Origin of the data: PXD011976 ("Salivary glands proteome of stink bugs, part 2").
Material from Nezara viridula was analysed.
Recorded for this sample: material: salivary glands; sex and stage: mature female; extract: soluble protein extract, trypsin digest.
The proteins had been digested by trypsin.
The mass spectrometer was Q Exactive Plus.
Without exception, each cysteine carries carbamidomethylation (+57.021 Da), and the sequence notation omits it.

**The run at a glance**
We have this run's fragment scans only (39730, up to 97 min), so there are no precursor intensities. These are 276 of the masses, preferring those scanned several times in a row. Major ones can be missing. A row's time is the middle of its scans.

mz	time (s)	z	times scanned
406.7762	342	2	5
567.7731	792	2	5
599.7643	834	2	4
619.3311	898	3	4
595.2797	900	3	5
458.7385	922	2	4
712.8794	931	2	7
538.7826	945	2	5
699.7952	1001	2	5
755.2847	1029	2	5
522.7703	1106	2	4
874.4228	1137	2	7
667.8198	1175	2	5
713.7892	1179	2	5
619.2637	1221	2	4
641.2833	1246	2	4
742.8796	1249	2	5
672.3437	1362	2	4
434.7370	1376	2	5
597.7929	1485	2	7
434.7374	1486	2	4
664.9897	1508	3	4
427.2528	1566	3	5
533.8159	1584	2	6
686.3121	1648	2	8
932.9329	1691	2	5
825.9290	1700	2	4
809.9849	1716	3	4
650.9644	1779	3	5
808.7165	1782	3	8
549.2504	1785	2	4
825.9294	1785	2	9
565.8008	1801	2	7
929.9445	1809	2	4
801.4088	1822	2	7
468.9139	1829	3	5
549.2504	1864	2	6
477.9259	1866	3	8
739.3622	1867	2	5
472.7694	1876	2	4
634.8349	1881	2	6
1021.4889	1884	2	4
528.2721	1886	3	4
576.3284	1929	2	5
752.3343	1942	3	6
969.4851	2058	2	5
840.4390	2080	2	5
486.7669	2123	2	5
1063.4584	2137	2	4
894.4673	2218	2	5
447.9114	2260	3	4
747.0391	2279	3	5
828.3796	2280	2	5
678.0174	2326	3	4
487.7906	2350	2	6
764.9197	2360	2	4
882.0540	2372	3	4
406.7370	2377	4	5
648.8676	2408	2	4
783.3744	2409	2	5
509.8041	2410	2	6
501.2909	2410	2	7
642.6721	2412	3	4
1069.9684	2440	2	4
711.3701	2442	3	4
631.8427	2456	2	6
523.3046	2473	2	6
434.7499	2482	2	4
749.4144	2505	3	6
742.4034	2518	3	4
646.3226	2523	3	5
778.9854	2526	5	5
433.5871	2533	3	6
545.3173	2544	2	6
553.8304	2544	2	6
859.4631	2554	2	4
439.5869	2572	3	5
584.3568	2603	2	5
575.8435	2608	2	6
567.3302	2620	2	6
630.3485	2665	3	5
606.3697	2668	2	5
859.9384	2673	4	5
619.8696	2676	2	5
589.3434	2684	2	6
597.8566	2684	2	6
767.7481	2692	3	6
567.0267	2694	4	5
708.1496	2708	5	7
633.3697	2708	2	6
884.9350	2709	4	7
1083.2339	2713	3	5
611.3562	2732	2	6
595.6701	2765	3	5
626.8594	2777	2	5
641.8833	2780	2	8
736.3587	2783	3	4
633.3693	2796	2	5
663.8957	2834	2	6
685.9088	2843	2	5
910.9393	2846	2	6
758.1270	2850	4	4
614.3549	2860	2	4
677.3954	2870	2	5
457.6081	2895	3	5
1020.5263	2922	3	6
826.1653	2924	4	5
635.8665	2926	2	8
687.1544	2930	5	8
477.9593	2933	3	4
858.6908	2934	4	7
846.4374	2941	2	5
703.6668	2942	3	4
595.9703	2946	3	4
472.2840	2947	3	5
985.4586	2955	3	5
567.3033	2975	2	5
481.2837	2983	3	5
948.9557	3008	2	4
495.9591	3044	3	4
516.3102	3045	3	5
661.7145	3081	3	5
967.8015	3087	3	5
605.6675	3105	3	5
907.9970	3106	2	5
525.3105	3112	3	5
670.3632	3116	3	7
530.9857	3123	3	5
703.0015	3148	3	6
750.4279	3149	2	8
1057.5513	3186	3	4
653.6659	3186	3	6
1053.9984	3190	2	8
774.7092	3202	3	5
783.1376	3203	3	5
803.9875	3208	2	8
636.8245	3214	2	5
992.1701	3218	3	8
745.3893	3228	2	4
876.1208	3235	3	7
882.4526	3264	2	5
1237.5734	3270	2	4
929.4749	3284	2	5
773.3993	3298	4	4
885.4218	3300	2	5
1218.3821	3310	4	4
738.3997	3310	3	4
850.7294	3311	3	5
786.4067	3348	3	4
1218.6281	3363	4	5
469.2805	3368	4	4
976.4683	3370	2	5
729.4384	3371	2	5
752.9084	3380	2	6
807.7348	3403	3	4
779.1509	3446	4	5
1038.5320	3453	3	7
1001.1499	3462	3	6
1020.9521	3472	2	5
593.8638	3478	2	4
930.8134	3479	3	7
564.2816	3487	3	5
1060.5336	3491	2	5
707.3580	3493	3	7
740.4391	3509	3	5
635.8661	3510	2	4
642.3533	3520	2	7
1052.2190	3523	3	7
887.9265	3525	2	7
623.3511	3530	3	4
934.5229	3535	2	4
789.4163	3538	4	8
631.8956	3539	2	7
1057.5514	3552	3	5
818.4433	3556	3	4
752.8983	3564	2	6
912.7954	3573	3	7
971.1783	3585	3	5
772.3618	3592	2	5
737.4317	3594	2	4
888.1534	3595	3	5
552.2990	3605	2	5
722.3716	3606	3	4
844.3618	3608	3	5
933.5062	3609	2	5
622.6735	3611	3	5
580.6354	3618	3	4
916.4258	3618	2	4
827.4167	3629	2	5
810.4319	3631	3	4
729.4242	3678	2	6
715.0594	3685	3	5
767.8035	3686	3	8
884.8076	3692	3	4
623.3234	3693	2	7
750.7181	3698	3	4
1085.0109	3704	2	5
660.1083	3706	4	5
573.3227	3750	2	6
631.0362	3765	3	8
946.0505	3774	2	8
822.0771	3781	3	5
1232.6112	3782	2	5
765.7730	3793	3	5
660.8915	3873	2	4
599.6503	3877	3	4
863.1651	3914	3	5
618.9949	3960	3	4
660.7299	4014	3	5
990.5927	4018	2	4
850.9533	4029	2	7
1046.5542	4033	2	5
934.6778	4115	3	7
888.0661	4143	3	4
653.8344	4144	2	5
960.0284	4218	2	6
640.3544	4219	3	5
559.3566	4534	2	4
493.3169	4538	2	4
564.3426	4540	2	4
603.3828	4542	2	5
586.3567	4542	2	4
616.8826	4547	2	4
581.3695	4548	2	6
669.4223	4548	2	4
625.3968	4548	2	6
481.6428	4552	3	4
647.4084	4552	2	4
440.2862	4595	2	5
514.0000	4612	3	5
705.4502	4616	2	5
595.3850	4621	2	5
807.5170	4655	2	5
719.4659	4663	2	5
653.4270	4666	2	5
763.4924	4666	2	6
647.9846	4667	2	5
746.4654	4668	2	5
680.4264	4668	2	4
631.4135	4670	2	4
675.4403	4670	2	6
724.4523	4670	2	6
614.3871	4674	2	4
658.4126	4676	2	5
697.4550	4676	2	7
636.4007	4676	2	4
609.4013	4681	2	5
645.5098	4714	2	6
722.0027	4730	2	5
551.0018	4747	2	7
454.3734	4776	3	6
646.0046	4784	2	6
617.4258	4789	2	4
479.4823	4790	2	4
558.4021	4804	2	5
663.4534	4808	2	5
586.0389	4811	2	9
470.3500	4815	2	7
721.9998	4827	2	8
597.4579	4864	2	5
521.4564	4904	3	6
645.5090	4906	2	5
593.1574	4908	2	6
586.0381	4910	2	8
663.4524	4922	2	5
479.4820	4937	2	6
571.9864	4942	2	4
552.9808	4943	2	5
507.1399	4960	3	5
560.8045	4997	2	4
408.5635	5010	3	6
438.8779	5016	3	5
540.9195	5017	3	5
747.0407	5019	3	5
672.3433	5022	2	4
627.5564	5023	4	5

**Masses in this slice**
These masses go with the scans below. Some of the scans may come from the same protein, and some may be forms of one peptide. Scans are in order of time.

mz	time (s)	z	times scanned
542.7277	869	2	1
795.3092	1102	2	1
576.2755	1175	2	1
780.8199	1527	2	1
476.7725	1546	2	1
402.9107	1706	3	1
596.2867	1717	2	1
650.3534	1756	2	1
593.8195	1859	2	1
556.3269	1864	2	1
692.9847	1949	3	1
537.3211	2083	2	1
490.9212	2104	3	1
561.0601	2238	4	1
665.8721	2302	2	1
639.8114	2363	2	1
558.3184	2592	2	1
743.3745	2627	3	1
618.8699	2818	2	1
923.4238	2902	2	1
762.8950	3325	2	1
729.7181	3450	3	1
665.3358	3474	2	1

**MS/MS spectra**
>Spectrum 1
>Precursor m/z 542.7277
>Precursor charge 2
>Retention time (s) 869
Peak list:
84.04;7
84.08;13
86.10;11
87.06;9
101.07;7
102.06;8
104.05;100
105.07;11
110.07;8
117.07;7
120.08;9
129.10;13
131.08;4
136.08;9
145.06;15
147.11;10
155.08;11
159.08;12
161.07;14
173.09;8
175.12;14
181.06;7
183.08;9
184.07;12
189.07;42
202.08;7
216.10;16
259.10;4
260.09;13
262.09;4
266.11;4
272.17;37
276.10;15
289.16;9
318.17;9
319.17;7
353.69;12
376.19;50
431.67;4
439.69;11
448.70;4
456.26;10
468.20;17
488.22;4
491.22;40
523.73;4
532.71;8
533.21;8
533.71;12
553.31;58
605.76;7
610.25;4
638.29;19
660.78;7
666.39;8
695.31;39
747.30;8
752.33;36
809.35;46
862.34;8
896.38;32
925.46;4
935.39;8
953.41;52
Candidates, best first:
- MGSGGGFDSGGR, 99%
Protein: RNA helicase (NEZAVI_LOCUS8224, A0A9P0HB49)
Marked peaks:
immonium M: 104.05
GS-CO internal: 117.07
immonium F: 120.08
GS internal: 145.06
a2: 161.07
y1: 175.12
GSG-H2O internal: 184.07
b2: 189.07
GSG internal: 202.08
GSGG internal: 259.10
DSG internal: 260.09
b3: 276.10
y3: 289.16
y4: 376.19
y10-H2O++: 439.69
y10++: 448.70
y11-H2O++: 468.20
y5: 491.22
y6: 638.29
y7: 695.31
y8: 752.33
y9: 809.35
y10: 896.38
y11-H2O: 935.39
y11: 953.41

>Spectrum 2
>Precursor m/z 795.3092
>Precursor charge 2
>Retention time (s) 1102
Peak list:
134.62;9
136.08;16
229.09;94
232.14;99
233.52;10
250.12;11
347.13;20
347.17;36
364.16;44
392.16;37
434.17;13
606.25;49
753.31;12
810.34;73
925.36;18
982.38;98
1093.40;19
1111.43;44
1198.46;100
Candidates, best first:
- GGNYSEGDGFGSDN[+0.9840]GR, 99%
Protein: RNA helicase (NEZAVI_LOCUS8224, A0A9P0HB49)
Marked peaks:
immonium Y: 136.08
b3: 229.09
y2: 232.14
y3: 347.17
a4: 364.16
b4: 392.16
y6: 606.25
y7: 753.31
y8: 810.34
y9: 925.36
y10: 982.38
y11: 1111.43
y12: 1198.46

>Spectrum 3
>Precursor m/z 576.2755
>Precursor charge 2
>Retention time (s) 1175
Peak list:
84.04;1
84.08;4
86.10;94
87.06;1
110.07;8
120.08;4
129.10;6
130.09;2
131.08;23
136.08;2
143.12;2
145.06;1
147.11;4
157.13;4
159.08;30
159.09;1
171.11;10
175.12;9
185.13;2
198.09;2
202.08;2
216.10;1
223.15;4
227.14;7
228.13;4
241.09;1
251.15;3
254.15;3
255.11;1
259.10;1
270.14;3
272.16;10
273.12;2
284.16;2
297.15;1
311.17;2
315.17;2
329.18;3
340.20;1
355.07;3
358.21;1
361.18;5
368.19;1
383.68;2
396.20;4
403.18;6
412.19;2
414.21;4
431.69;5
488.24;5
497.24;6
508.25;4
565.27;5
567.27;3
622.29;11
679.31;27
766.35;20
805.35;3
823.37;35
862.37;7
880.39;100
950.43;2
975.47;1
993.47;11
Candidates, best first:
- SALGGSGGGFGER, 99%
Protein: RNA helicase (NEZAVI_LOCUS8224, A0A9P0HB49)
Marked peaks:
immonium E-H2O: 84.04
immonium L/I: 86.10
immonium F: 120.08
a2: 131.08
LG-CO internal: 143.12
GS internal: 145.06
AL-CO internal: 157.13
b2: 159.08
LG internal: 171.11
y1: 175.12
AL internal: 185.13
GGS internal: 202.08
LGG internal: 228.13
b3-H2O: 254.15
GGSG internal: 259.10
b3: 272.16
b4-H2O: 311.17
LGGS internal: 315.17
b4: 329.18
y3: 361.18
b5-H2O: 368.19
y8++: 383.68
y9-H2O++: 403.18
y9++: 412.19
y10-H2O++: 431.69
y11-H2O++: 488.24
y11++: 497.24
y4: 508.25
y5: 565.27
precursor-H2O++: 567.27
y6: 622.29
y7: 679.31
y8: 766.35
y9-H2O: 805.35
y9: 823.37
y10-H2O: 862.37
y10: 880.39
y11-H2O: 975.47
y11: 993.47

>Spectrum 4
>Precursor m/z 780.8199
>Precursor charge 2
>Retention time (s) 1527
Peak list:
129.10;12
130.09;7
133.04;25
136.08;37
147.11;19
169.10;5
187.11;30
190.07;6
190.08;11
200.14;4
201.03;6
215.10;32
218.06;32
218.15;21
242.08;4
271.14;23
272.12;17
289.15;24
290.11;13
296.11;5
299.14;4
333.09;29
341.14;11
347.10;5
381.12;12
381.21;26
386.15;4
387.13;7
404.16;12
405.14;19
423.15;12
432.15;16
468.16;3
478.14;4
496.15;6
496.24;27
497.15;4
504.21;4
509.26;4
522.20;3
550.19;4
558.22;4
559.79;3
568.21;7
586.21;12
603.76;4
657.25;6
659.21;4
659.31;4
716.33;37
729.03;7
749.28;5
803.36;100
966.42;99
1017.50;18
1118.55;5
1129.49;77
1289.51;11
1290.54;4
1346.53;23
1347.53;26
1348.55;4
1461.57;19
Candidates, best first:
- VDGCYYSGYDYAK, 99%
Protein: Alpha-galactosidase (NEZAVI_LOCUS4117, A0A9P0E3X6)
Marked peaks:
y1-H2O: 129.10
y1-NH3: 130.09
immonium C(cam): 133.04
immonium Y: 136.08
y1: 147.11
a2: 187.11
GC-CO internal: 190.07
y2-H2O: 200.14
b2: 215.10
GC internal: 218.06
y2: 218.15
b3: 272.12
DGC internal: 333.09
GCY internal: 381.12
y3: 381.21
a4: 404.16
SGYD internal: 423.15
b4: 432.15
DGCY internal: 496.15
y4: 496.24
y5: 659.31
y6: 716.33
y7: 803.36
y8: 966.42
y9: 1129.49
y10: 1289.51
y11: 1346.53
y12: 1461.57

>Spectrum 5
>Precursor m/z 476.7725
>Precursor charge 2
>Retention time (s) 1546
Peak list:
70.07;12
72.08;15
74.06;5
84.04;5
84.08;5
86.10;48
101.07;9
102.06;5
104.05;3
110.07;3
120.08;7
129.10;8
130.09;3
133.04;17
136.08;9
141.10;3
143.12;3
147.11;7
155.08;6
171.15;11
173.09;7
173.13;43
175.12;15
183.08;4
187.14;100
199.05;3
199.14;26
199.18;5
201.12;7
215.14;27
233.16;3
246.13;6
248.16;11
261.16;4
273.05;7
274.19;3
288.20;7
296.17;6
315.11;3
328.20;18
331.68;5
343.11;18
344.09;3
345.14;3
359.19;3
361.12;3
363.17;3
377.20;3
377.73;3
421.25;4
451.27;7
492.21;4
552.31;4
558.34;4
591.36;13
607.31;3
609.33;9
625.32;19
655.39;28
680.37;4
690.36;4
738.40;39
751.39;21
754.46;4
Candidates, best first:
- TIIFTETK, 98%
Protein: RNA helicase (NEZAVI_LOCUS8224, A0A9P0HB49)
Marked peaks:
a1: 74.06
immonium E-H2O: 84.04
immonium K-NH3: 84.08
immonium L/I: 86.10
immonium E: 102.06
immonium F: 120.08
y1-H2O: 129.10
y1-NH3: 130.09
y1: 147.11
a2: 187.14
b2: 215.14
IF-CO internal: 233.16
y2: 248.16
IF internal: 261.16
y3-H2O: 359.19
y3: 377.20
y5-H2O: 607.31
y5: 625.32
y6: 738.40

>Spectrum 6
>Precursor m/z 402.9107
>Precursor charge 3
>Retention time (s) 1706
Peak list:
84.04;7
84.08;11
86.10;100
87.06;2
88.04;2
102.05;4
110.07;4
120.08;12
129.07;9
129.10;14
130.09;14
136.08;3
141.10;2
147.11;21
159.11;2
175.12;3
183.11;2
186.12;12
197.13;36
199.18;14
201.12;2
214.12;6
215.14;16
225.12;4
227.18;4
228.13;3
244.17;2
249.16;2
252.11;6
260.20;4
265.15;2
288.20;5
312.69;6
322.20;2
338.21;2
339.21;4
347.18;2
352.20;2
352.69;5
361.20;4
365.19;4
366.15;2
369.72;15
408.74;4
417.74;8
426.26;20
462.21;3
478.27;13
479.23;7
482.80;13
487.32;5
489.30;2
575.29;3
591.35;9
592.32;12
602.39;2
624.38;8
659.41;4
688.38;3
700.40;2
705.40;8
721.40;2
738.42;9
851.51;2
Candidates, best first:
- EILLNHNIIK, 99%
Protein: Alpha-galactosidase (NEZAVI_LOCUS4117, A0A9P0E3X6)
Marked peaks:
immonium E-H2O: 84.04
immonium K-NH3: 84.08
immonium L/I: 86.10
immonium N: 87.06
a1: 102.05
immonium H: 110.07
y1-H2O: 129.10
y1-NH3: 130.09
y1: 147.11
IL-CO internal: 199.18
a2: 215.14
b2-H2O: 225.12
IL internal: 227.18
LN internal: 228.13
y4++: 244.17
NH internal: 252.11
y2: 260.20
y5++: 312.69
y8+++: 322.20
b3-H2O: 338.21
y6-NH3++: 361.20
LNH internal: 365.19
NHN internal: 366.15
y6++: 369.72
y7-NH3++: 417.74
y7++: 426.26
y8++: 482.80
y4: 487.32
y5: 624.38
y6-NH3: 721.40
y6: 738.42
y7: 851.51

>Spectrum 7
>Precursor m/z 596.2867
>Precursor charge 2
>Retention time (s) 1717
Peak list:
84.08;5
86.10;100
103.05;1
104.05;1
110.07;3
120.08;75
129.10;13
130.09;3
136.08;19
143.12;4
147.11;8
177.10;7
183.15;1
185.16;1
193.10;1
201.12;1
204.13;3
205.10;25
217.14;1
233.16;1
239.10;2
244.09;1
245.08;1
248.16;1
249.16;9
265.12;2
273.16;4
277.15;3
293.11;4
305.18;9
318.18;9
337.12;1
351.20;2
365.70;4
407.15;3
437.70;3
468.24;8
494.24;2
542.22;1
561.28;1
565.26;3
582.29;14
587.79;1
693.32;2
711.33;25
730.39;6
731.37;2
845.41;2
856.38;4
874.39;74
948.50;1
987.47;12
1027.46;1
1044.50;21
Candidates, best first:
- FGIYENYGTK, 99%
Protein: Alpha-galactosidase (NEZAVI_LOCUS4117, A0A9P0E3X6)
Marked peaks:
immonium K-NH3: 84.08
immonium L/I: 86.10
immonium F: 120.08
y1-H2O: 129.10
y1-NH3: 130.09
immonium Y: 136.08
y1: 147.11
a2: 177.10
b2: 205.10
EN internal: 244.09
y2: 248.16
IY-CO internal: 249.16
YE-CO internal: 265.12
IY internal: 277.15
YE internal: 293.11
y3: 305.18
b3: 318.18
YEN internal: 407.15
y7++: 437.70
y4: 468.24
y5-NH3: 565.26
y5: 582.29
y6-H2O: 693.32
y6: 711.33
y7-H2O: 856.38
y7: 874.39
y8: 987.47
b9-H2O: 1027.46
y9: 1044.50

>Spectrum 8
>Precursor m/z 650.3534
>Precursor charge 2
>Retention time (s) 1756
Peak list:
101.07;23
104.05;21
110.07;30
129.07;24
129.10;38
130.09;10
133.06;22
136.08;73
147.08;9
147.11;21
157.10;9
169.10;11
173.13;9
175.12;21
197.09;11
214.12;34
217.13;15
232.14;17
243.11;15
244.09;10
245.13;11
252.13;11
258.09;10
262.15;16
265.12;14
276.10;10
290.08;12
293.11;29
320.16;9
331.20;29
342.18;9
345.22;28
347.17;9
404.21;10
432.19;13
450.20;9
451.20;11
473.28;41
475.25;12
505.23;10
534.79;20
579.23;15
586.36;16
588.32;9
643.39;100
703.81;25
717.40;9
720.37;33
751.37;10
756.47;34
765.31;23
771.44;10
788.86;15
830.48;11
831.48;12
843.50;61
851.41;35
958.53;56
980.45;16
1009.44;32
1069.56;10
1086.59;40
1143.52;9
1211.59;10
Candidates, best first:
- VNQDSLGIQGLR, 99%
Protein: Alpha-galactosidase (NEZAVI_LOCUS4117, A0A9P0E3X6)
Marked peaks:
immonium Q: 101.07
y1: 175.12
b2-NH3: 197.09
b2: 214.12
b3: 342.18
y3: 345.22
y4: 473.28
y10-H2O++: 534.79
y5: 586.36
y6: 643.39
y7: 756.47
y8: 843.50
y9: 958.53
y10-NH3: 1069.56
y10: 1086.59
Apparently also in the isolation window: GVYEMGFNAPSK, 2+, precursor 650.31. Ions: y1 147.11, b2 157.10, b3 320.16, y3 331.20, y7 720.37, y8 851.41, y9 980.45, y10 1143.52

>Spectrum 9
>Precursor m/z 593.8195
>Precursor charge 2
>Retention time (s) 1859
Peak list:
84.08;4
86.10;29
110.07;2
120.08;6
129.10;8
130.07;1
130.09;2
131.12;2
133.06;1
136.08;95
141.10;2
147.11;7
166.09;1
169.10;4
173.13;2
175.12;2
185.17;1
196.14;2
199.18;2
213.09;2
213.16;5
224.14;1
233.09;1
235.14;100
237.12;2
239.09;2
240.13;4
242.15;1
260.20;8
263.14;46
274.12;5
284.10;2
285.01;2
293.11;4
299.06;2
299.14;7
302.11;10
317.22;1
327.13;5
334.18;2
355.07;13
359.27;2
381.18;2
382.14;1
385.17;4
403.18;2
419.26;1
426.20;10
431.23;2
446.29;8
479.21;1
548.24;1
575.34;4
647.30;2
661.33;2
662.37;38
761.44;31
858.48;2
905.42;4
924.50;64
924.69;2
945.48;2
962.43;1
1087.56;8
Candidates, best first:
- VYYVSESVLK, 99%
Protein: 60S ribosome subunit biogenesis protein NIP7 homolog (NEZAVI_LOCUS8533, A0A9P0HB48)
Marked peaks:
immonium K-NH3: 84.08
immonium L/I: 86.10
y1-H2O: 129.10
y1-NH3: 130.09
immonium Y: 136.08
y1: 147.11
VL-CO internal: 185.17
VL internal: 213.16
a2: 235.14
y2: 260.20
b2: 263.14
YY-CO internal: 299.14
YY internal: 327.13
y3: 359.27
VSES internal: 403.18
b3: 426.20
y4: 446.29
YVSE internal: 479.21
y5: 575.34
y6: 662.37
y7: 761.44
y8: 924.50
y9: 1087.56

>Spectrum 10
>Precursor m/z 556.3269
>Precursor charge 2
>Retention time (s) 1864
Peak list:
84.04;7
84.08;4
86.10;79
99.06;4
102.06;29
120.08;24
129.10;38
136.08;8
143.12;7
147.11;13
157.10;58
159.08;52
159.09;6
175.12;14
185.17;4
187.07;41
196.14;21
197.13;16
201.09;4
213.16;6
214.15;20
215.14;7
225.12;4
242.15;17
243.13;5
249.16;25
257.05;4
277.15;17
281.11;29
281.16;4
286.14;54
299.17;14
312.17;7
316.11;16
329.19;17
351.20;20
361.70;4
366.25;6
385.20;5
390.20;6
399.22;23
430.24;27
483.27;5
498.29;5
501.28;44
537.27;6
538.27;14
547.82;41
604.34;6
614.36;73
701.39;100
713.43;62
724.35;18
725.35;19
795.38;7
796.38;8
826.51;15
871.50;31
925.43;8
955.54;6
Candidates, best first:
- GVEIVIATPGR, 99%
Protein: RNA helicase (NEZAVI_LOCUS8224, A0A9P0HB49)
Marked peaks:
immonium E-H2O: 84.04
immonium L/I: 86.10
immonium E: 102.06
a2: 129.10
b2: 157.10
y1: 175.12
IV-CO internal: 185.17
IV internal: 213.16
EI-CO internal: 215.14
EI-H2O internal: 225.12
EI internal: 243.13
b3: 286.14
y6-NH3++: 299.17
y3-NH3: 312.17
y3: 329.19
b4: 399.22
y4: 430.24
y5-H2O: 483.27
b5: 498.29
y5: 501.28
precursor-NH3++: 547.82
y6: 614.36
y7: 713.43
y8: 826.51

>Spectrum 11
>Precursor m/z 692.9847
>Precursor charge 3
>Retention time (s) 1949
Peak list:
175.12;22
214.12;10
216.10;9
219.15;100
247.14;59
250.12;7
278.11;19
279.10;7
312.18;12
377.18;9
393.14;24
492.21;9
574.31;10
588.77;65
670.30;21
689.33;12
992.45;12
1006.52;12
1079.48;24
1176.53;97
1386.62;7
Candidates, best first:
- FVVNYDYPSSSEDYVHR, 99%
Protein: RNA helicase (NEZAVI_LOCUS8224, A0A9P0HB49)
Marked peaks:
y1: 175.12
VN internal: 214.12
a2: 219.15
b2: 247.14
NY-CO internal: 250.12
NY internal: 278.11
YD internal: 279.10
y2: 312.18
VNY internal: 377.18
NYD internal: 393.14
VNYD internal: 492.21
y4: 574.31
y10++: 588.77
y11++: 670.30
y5: 689.33
y8: 992.45
y9: 1079.48
y10: 1176.53

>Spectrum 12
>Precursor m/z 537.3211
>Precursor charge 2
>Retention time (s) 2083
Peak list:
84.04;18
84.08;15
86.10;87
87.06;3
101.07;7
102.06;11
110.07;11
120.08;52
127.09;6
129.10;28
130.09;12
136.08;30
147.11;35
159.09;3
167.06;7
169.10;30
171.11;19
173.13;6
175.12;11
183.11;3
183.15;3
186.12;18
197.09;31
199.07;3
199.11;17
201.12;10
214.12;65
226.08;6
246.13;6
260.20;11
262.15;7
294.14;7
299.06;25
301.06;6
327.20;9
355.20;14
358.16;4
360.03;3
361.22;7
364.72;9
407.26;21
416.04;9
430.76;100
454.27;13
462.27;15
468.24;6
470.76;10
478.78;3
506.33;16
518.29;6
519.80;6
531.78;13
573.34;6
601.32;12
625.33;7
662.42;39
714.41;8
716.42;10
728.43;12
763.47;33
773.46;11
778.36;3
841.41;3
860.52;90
Candidates, best first:
- VNPTGVVFLK, 99%
Protein: Alpha-galactosidase (NEZAVI_LOCUS4117, A0A9P0E3X6)
Marked peaks:
immonium K-NH3: 84.08
immonium L/I: 86.10
immonium N: 87.06
immonium F: 120.08
y1-H2O: 129.10
y1-NH3: 130.09
y1: 147.11
PT-CO internal: 171.11
a2: 186.12
b2-NH3: 197.09
PT internal: 199.11
b2: 214.12
y2: 260.20
b3-NH3: 294.14
PTGV internal: 355.20
y3: 407.26
y8++: 430.76
PTGVV internal: 454.27
y9-H2O++: 478.78
y4: 506.33
y6: 662.42
y7: 763.47
y8: 860.52

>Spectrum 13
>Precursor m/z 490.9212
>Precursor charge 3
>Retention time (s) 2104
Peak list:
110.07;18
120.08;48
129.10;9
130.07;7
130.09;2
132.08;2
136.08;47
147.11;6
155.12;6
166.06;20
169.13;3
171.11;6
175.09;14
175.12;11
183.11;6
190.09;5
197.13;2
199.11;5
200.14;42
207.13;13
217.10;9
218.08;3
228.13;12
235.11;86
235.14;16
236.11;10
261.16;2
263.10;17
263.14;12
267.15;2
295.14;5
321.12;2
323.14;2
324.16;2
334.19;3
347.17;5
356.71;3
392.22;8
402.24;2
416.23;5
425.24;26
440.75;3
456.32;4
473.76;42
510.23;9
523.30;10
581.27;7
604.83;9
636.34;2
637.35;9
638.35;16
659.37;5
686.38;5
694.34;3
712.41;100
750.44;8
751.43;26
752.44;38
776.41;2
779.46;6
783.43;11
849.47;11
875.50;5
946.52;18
Candidates, best first:
- DFYVPHPNVLNR, 99%
Protein: RNA helicase (NEZAVI_LOCUS8224, A0A9P0HB49)
Marked peaks:
immonium H: 110.07
immonium F: 120.08
immonium Y: 136.08
VP-CO internal: 169.13
y1: 175.12
VP internal: 197.13
LN-CO internal: 200.14
LN internal: 228.13
a2: 235.11
YV-CO internal: 235.14
b2: 263.10
YV internal: 263.14
VPH internal: 334.19
y6++: 356.71
y3: 402.24
y7++: 425.24
y8++: 473.76
y9++: 523.30
y10++: 604.83
y6: 712.41
y7: 849.47
y8: 946.52

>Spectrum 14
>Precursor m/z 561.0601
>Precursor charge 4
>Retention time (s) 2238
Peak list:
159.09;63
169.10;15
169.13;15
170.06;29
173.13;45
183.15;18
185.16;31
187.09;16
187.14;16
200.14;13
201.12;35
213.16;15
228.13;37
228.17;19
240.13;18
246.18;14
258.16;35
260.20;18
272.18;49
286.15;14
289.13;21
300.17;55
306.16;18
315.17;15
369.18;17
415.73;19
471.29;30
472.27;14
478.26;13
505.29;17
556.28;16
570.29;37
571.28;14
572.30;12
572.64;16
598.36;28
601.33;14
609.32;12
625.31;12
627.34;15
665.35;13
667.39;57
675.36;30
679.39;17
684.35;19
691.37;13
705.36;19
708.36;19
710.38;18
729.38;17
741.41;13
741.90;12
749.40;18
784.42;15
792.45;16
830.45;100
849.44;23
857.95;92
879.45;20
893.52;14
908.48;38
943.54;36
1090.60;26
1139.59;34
Candidates, best first:
- IWVKPAAEQQFLYGHNVLK, 90%
Protein: 60S ribosome subunit biogenesis protein NIP7 homolog (NEZAVI_LOCUS8533, A0A9P0HB48)
Marked peaks:
immonium W: 159.09
PAA internal: 240.13
y2: 260.20
a2: 272.18
b2: 300.17
PAAE internal: 369.18
y7++: 415.73
y8++: 472.27
y15+++: 572.30
y15+++ M+1: 572.64
y11-NH3++: 665.35
y6: 667.39
y12-H2O++: 729.38
y7: 830.45
y15-NH3++: 849.44
y15++: 857.95
y8: 943.54
y9: 1090.60

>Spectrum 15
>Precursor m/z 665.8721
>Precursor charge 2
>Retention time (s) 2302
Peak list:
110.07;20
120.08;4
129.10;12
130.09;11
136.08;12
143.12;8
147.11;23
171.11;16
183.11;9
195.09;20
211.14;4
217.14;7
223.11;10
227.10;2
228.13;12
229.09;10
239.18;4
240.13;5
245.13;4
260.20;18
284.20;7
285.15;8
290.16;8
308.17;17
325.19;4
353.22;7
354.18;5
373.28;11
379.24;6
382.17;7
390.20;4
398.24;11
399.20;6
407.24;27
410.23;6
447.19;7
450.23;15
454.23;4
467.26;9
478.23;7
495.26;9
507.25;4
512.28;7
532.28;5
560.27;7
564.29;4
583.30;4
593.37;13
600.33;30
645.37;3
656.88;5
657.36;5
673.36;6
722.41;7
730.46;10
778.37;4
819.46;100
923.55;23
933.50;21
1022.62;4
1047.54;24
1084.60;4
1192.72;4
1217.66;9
Candidates, best first:
- LGLNNPEGYILK, 99%
Protein: Alpha-galactosidase (NEZAVI_LOCUS4117, A0A9P0E3X6)
Marked peaks:
y1-H2O: 129.10
y1-NH3: 130.09
immonium Y: 136.08
a2: 143.12
y1: 147.11
b2: 171.11
PE internal: 227.10
LN internal: 228.13
NN internal: 229.09
y2: 260.20
b3: 284.20
GLN internal: 285.15
y3: 373.28
b4: 398.24
GLNN internal: 399.20
y7++: 410.23
PEGY internal: 447.19
y8++: 467.26
b5-NH3: 495.26
b5: 512.28
PEGYI internal: 560.27
y5: 593.37
precursor-NH3++: 657.36
PEGYIL internal: 673.36
y6: 722.41
b8-NH3: 778.37
y7: 819.46
y8: 933.50
y9: 1047.54
y11: 1217.66

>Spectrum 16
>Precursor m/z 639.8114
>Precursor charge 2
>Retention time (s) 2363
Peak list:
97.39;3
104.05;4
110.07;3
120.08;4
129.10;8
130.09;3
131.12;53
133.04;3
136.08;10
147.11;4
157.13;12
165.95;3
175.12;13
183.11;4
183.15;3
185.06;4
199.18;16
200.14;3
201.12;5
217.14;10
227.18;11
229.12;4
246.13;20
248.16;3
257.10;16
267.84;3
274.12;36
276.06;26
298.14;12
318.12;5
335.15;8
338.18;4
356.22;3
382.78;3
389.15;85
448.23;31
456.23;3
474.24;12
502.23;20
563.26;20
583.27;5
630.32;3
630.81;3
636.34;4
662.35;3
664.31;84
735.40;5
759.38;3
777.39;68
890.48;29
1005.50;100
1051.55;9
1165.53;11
Candidates, best first:
- LCDLLTDICR, 99%
Protein: RNA helicase (NEZAVI_LOCUS8224, A0A9P0HB49)
Marked peaks:
immonium C(cam): 133.04
y1: 175.12
LL-CO internal: 199.18
DL-CO internal: 201.12
LL internal: 227.18
DL internal: 229.12
a2: 246.13
b2: 274.12
CD internal: 276.06
y2-NH3: 318.12
y2: 335.15
b3: 389.15
y3: 448.23
a4: 474.24
b4: 502.23
y4: 563.26
y9++: 583.27
y5: 664.31
y6-H2O: 759.38
y6: 777.39
y7: 890.48
y8: 1005.50
y9: 1165.53

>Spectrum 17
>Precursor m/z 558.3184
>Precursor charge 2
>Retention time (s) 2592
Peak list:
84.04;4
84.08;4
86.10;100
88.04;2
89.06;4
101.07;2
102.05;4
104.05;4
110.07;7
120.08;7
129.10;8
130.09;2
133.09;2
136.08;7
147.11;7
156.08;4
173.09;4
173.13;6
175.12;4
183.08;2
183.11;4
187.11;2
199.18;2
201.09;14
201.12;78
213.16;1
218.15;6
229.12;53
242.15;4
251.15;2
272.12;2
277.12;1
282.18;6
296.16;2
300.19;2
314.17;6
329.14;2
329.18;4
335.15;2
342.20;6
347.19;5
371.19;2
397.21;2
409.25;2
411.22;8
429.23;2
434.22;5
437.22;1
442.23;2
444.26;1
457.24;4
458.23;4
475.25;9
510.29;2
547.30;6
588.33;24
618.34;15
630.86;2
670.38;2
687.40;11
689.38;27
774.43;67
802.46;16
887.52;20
Candidates, best first:
- DLISVLQEAK, 99%
Protein: RNA helicase (NEZAVI_LOCUS8224, A0A9P0HB49)
Marked peaks:
immonium E-H2O: 84.04
immonium K-NH3: 84.08
immonium L/I: 86.10
a1: 88.04
immonium Q: 101.07
immonium E: 102.05
y1-H2O: 129.10
y1-NH3: 130.09
y1: 147.11
EA-CO internal: 173.09
EA-H2O internal: 183.08
SV internal: 187.11
EA internal: 201.09
a2: 201.12
VL internal: 213.16
y2: 218.15
b2: 229.12
LQ internal: 242.15
ISV-H2O internal: 282.18
ISV internal: 300.19
QEA internal: 329.14
y3-H2O: 329.18
b3: 342.20
y3: 347.19
LQE internal: 371.19
b4-H2O: 411.22
b4: 429.23
LQEA internal: 442.23
y8++: 444.26
y4-H2O: 457.24
y4-NH3: 458.23
y4: 475.25
b5-H2O: 510.29
y5: 588.33
y6-NH3: 670.38
y6: 687.40
y7: 774.43
y8: 887.52

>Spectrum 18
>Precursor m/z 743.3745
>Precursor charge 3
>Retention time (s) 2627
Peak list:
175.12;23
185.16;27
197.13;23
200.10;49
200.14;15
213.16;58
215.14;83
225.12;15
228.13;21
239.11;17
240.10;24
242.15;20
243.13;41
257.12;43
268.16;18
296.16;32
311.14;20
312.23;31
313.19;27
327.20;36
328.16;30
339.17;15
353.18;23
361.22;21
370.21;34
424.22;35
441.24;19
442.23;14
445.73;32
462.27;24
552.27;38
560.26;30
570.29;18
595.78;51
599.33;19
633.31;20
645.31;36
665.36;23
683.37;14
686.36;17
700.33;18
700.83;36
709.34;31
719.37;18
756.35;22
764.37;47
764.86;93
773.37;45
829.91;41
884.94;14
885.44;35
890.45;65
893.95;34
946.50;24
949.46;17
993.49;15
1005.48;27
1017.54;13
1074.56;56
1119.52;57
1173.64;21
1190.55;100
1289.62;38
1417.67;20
Candidates, best first:
- ELAQQIQQVANDFGSHTSVR, 99%
Protein: RNA helicase (NEZAVI_LOCUS8224, A0A9P0HB49)
Marked peaks:
y1: 175.12
AQ internal: 200.10
QV-CO internal: 200.14
a2: 215.14
b2-H2O: 225.12
QV internal: 228.13
HT internal: 239.11
QI internal: 242.15
b2: 243.13
QQ internal: 257.12
b3-H2O: 296.16
LAQ internal: 313.19
AQQ internal: 328.16
y3: 361.22
QQI internal: 370.21
b4-H2O: 424.22
b4: 442.23
y8++: 445.73
y4: 462.27
b5-H2O: 552.27
y10++: 560.26
b5: 570.29
y11++: 595.78
y5: 599.33
y12++: 645.31
b6-H2O: 665.36
b6: 683.37
y6: 686.36
y13-H2O++: 700.33
y13-NH3++: 700.83
y13++: 709.34
y14-H2O++: 764.37
y14-NH3++: 764.86
y14++: 773.37
y15++: 829.91
y16-H2O++: 884.94
y16-NH3++: 885.44
y8: 890.45
y16++: 893.95
y17-NH3++: 949.46
y18++: 993.49
y9: 1005.48
y10: 1119.52
y11: 1190.55
y12: 1289.62
y13: 1417.67

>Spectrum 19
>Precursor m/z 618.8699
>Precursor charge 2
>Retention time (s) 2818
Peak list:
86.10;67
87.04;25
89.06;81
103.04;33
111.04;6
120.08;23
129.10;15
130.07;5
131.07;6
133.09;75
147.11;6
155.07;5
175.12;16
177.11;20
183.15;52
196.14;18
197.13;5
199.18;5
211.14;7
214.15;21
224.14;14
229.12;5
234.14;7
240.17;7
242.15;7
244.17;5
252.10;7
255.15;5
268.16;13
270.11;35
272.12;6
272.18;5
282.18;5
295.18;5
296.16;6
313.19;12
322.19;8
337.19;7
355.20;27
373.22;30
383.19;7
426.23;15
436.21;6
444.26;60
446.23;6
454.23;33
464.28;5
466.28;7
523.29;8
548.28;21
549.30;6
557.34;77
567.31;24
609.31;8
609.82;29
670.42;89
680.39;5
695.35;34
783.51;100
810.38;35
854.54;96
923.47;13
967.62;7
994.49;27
Candidates, best first:
- DGPIALILAPTR, 99%
Protein: RNA helicase (NEZAVI_LOCUS8224, A0A9P0HB49)
Marked peaks:
immonium L/I: 86.10
y1: 175.12
PI-CO internal: 183.15
PI internal: 211.14
b3-H2O: 252.10
GPI internal: 268.16
b3: 270.11
PIA internal: 282.18
a4: 355.20
y3: 373.22
b4: 383.19
a5: 426.23
b5-H2O: 436.21
y4: 444.26
b5: 454.23
y5: 557.34
b6: 567.31
y6: 670.42
y7: 783.51
y8: 854.54

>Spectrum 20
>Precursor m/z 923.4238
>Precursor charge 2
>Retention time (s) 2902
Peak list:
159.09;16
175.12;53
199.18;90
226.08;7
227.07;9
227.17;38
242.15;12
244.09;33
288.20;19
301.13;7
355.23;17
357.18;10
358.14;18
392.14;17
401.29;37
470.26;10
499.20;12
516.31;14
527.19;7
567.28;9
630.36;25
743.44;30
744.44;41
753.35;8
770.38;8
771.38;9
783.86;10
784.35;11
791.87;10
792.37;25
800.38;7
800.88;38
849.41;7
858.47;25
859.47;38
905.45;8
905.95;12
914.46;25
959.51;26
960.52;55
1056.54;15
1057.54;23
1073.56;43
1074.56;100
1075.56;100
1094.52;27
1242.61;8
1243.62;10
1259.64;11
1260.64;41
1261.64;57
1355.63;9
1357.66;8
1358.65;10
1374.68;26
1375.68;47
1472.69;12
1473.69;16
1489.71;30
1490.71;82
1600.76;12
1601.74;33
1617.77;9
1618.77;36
Candidates, best first:
- FEDVNFPDYVMNEVK, 50%
Protein: RNA helicase (NEZAVI_LOCUS8224, A0A9P0HB49), if the peptide is right
Marked peaks:
b3: 392.14
y9: 1094.52
y11: 1355.63

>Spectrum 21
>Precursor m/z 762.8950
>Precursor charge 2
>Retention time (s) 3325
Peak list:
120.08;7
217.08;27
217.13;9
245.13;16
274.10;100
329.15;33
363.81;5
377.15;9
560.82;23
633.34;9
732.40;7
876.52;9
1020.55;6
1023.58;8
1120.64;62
Candidates, best first:
- TDGMPFLFQVELK, 90%
Protein: Alpha-galactosidase (NEZAVI_LOCUS4117, A0A9P0E3X6)
Marked peaks:
immonium F: 120.08
b2: 217.08
PF-CO internal: 217.13
PF internal: 245.13
b3: 274.10
y9++: 560.82
PFLFQ internal: 633.34
PFLFQV internal: 732.40
y7: 876.52
y8: 1023.58
y9: 1120.64

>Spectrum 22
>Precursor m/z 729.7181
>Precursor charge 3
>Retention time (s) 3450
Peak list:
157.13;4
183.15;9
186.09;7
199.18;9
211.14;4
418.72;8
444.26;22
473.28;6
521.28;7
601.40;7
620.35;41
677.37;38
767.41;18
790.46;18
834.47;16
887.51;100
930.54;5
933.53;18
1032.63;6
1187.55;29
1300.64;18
Candidates, best first:
- HQGVVVFSMSDLPLGFGLAGR, 90%
Protein: 60S ribosome subunit biogenesis protein NIP7 homolog (NEZAVI_LOCUS8533, A0A9P0HB48)
Marked peaks:
LP-CO internal: 183.15
QG internal: 186.09
LP internal: 211.14
b8-H2O++: 418.72
y9++: 444.26
y5: 473.28
b5: 521.28
b6: 620.35
y7: 677.37
b7: 767.41
y8: 790.46
y9: 887.51
b11: 1187.55
b12: 1300.64

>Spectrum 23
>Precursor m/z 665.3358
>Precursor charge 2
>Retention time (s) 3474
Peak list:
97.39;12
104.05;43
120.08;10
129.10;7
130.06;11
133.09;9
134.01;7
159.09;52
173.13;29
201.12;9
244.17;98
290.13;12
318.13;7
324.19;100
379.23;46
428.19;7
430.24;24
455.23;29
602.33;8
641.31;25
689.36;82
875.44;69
Candidates, best first:
- [-17.0265]-QVLMWSATWPK, 99%
Protein: RNA helicase (NEZAVI_LOCUS8224, A0A9P0HB49)
Marked peaks:
immonium M: 104.05
y1-H2O: 129.10
immonium W: 159.09
y2: 244.17
MW-CO internal: 290.13
MW internal: 318.13
b3: 324.19
y3: 430.24
b4: 455.23
y5: 602.33
b5: 641.31
y6: 689.36
y7: 875.44

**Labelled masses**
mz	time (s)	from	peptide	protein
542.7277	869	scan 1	MGSGGGFDSGGR	RNA helicase (A0A9P0HB49)
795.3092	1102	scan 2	GGNYSEGDGFGSDN[+0.9840]GR	RNA helicase (A0A9P0HB49)
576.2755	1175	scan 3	SALGGSGGGFGER	RNA helicase (A0A9P0HB49)
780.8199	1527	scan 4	VDGCYYSGYDYAK	Alpha-galactosidase (A0A9P0E3X6)
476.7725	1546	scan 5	TIIFTETK	RNA helicase (A0A9P0HB49)
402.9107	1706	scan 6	EILLNHNIIK	Alpha-galactosidase (A0A9P0E3X6)
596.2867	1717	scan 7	FGIYENYGTK	Alpha-galactosidase (A0A9P0E3X6)
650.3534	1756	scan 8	VNQDSLGIQGLR	Alpha-galactosidase (A0A9P0E3X6)
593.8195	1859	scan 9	VYYVSESVLK	60S ribosome subunit biogenesis protein NIP7 homolog (A0A9P0HB48)
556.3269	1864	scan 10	GVEIVIATPGR	RNA helicase (A0A9P0HB49)
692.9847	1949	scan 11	FVVNYDYPSSSEDYVHR	RNA helicase (A0A9P0HB49)
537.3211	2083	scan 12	VNPTGVVFLK	Alpha-galactosidase (A0A9P0E3X6)
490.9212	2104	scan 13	DFYVPHPNVLNR	RNA helicase (A0A9P0HB49)
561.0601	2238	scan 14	IWVKPAAEQQFLYGHNVLK	60S ribosome subunit biogenesis protein NIP7 homolog (A0A9P0HB48)
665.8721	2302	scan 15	LGLNNPEGYILK	Alpha-galactosidase (A0A9P0E3X6)
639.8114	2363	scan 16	LCDLLTDICR	RNA helicase (A0A9P0HB49)
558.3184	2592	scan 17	DLISVLQEAK	RNA helicase (A0A9P0HB49)
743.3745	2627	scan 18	ELAQQIQQVANDFGSHTSVR	RNA helicase (A0A9P0HB49)
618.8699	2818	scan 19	DGPIALILAPTR	RNA helicase (A0A9P0HB49)
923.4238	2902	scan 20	FEDVNFPDYVMNEVK (uncertain)	RNA helicase (A0A9P0HB49), if the peptide is right
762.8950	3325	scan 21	TDGMPFLFQVELK	Alpha-galactosidase (A0A9P0E3X6)
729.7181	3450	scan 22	HQGVVVFSMSDLPLGFGLAGR	60S ribosome subunit biogenesis protein NIP7 homolog (A0A9P0HB48)
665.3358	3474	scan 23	[-17.0265]-QVLMWSATWPK	RNA helicase (A0A9P0HB49)

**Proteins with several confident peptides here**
- Scans 1, 2, 3, 5, 10, 11, 13, 16, 17, 18, 19 and 23: 12 peptides of RNA helicase (NEZAVI_LOCUS8224, A0A9P0HB49). These scans cover residues 69-80, 178-209, 229-239, 286-296, 341-350, 356-363, 424-440, 467-476, 581-605 and 645-660 of its 964 residues. Scan 20 may belong here too.
- Scans 4, 6, 7, 8, 12, 15 and 21: 7 peptides of Alpha-galactosidase (NEZAVI_LOCUS4117, A0A9P0E3X6). These scans cover residues 135-144, 173-185, 313-334, 367-379, 381-392 and 414-423 of its 427 residues.
- Scans 9, 14 and 22: 3 peptides of 60S ribosome subunit biogenesis protein NIP7 homolog (NEZAVI_LOCUS8533, A0A9P0HB48). These scans cover residues 44-53, 97-115 and 128-148 of its 180 residues.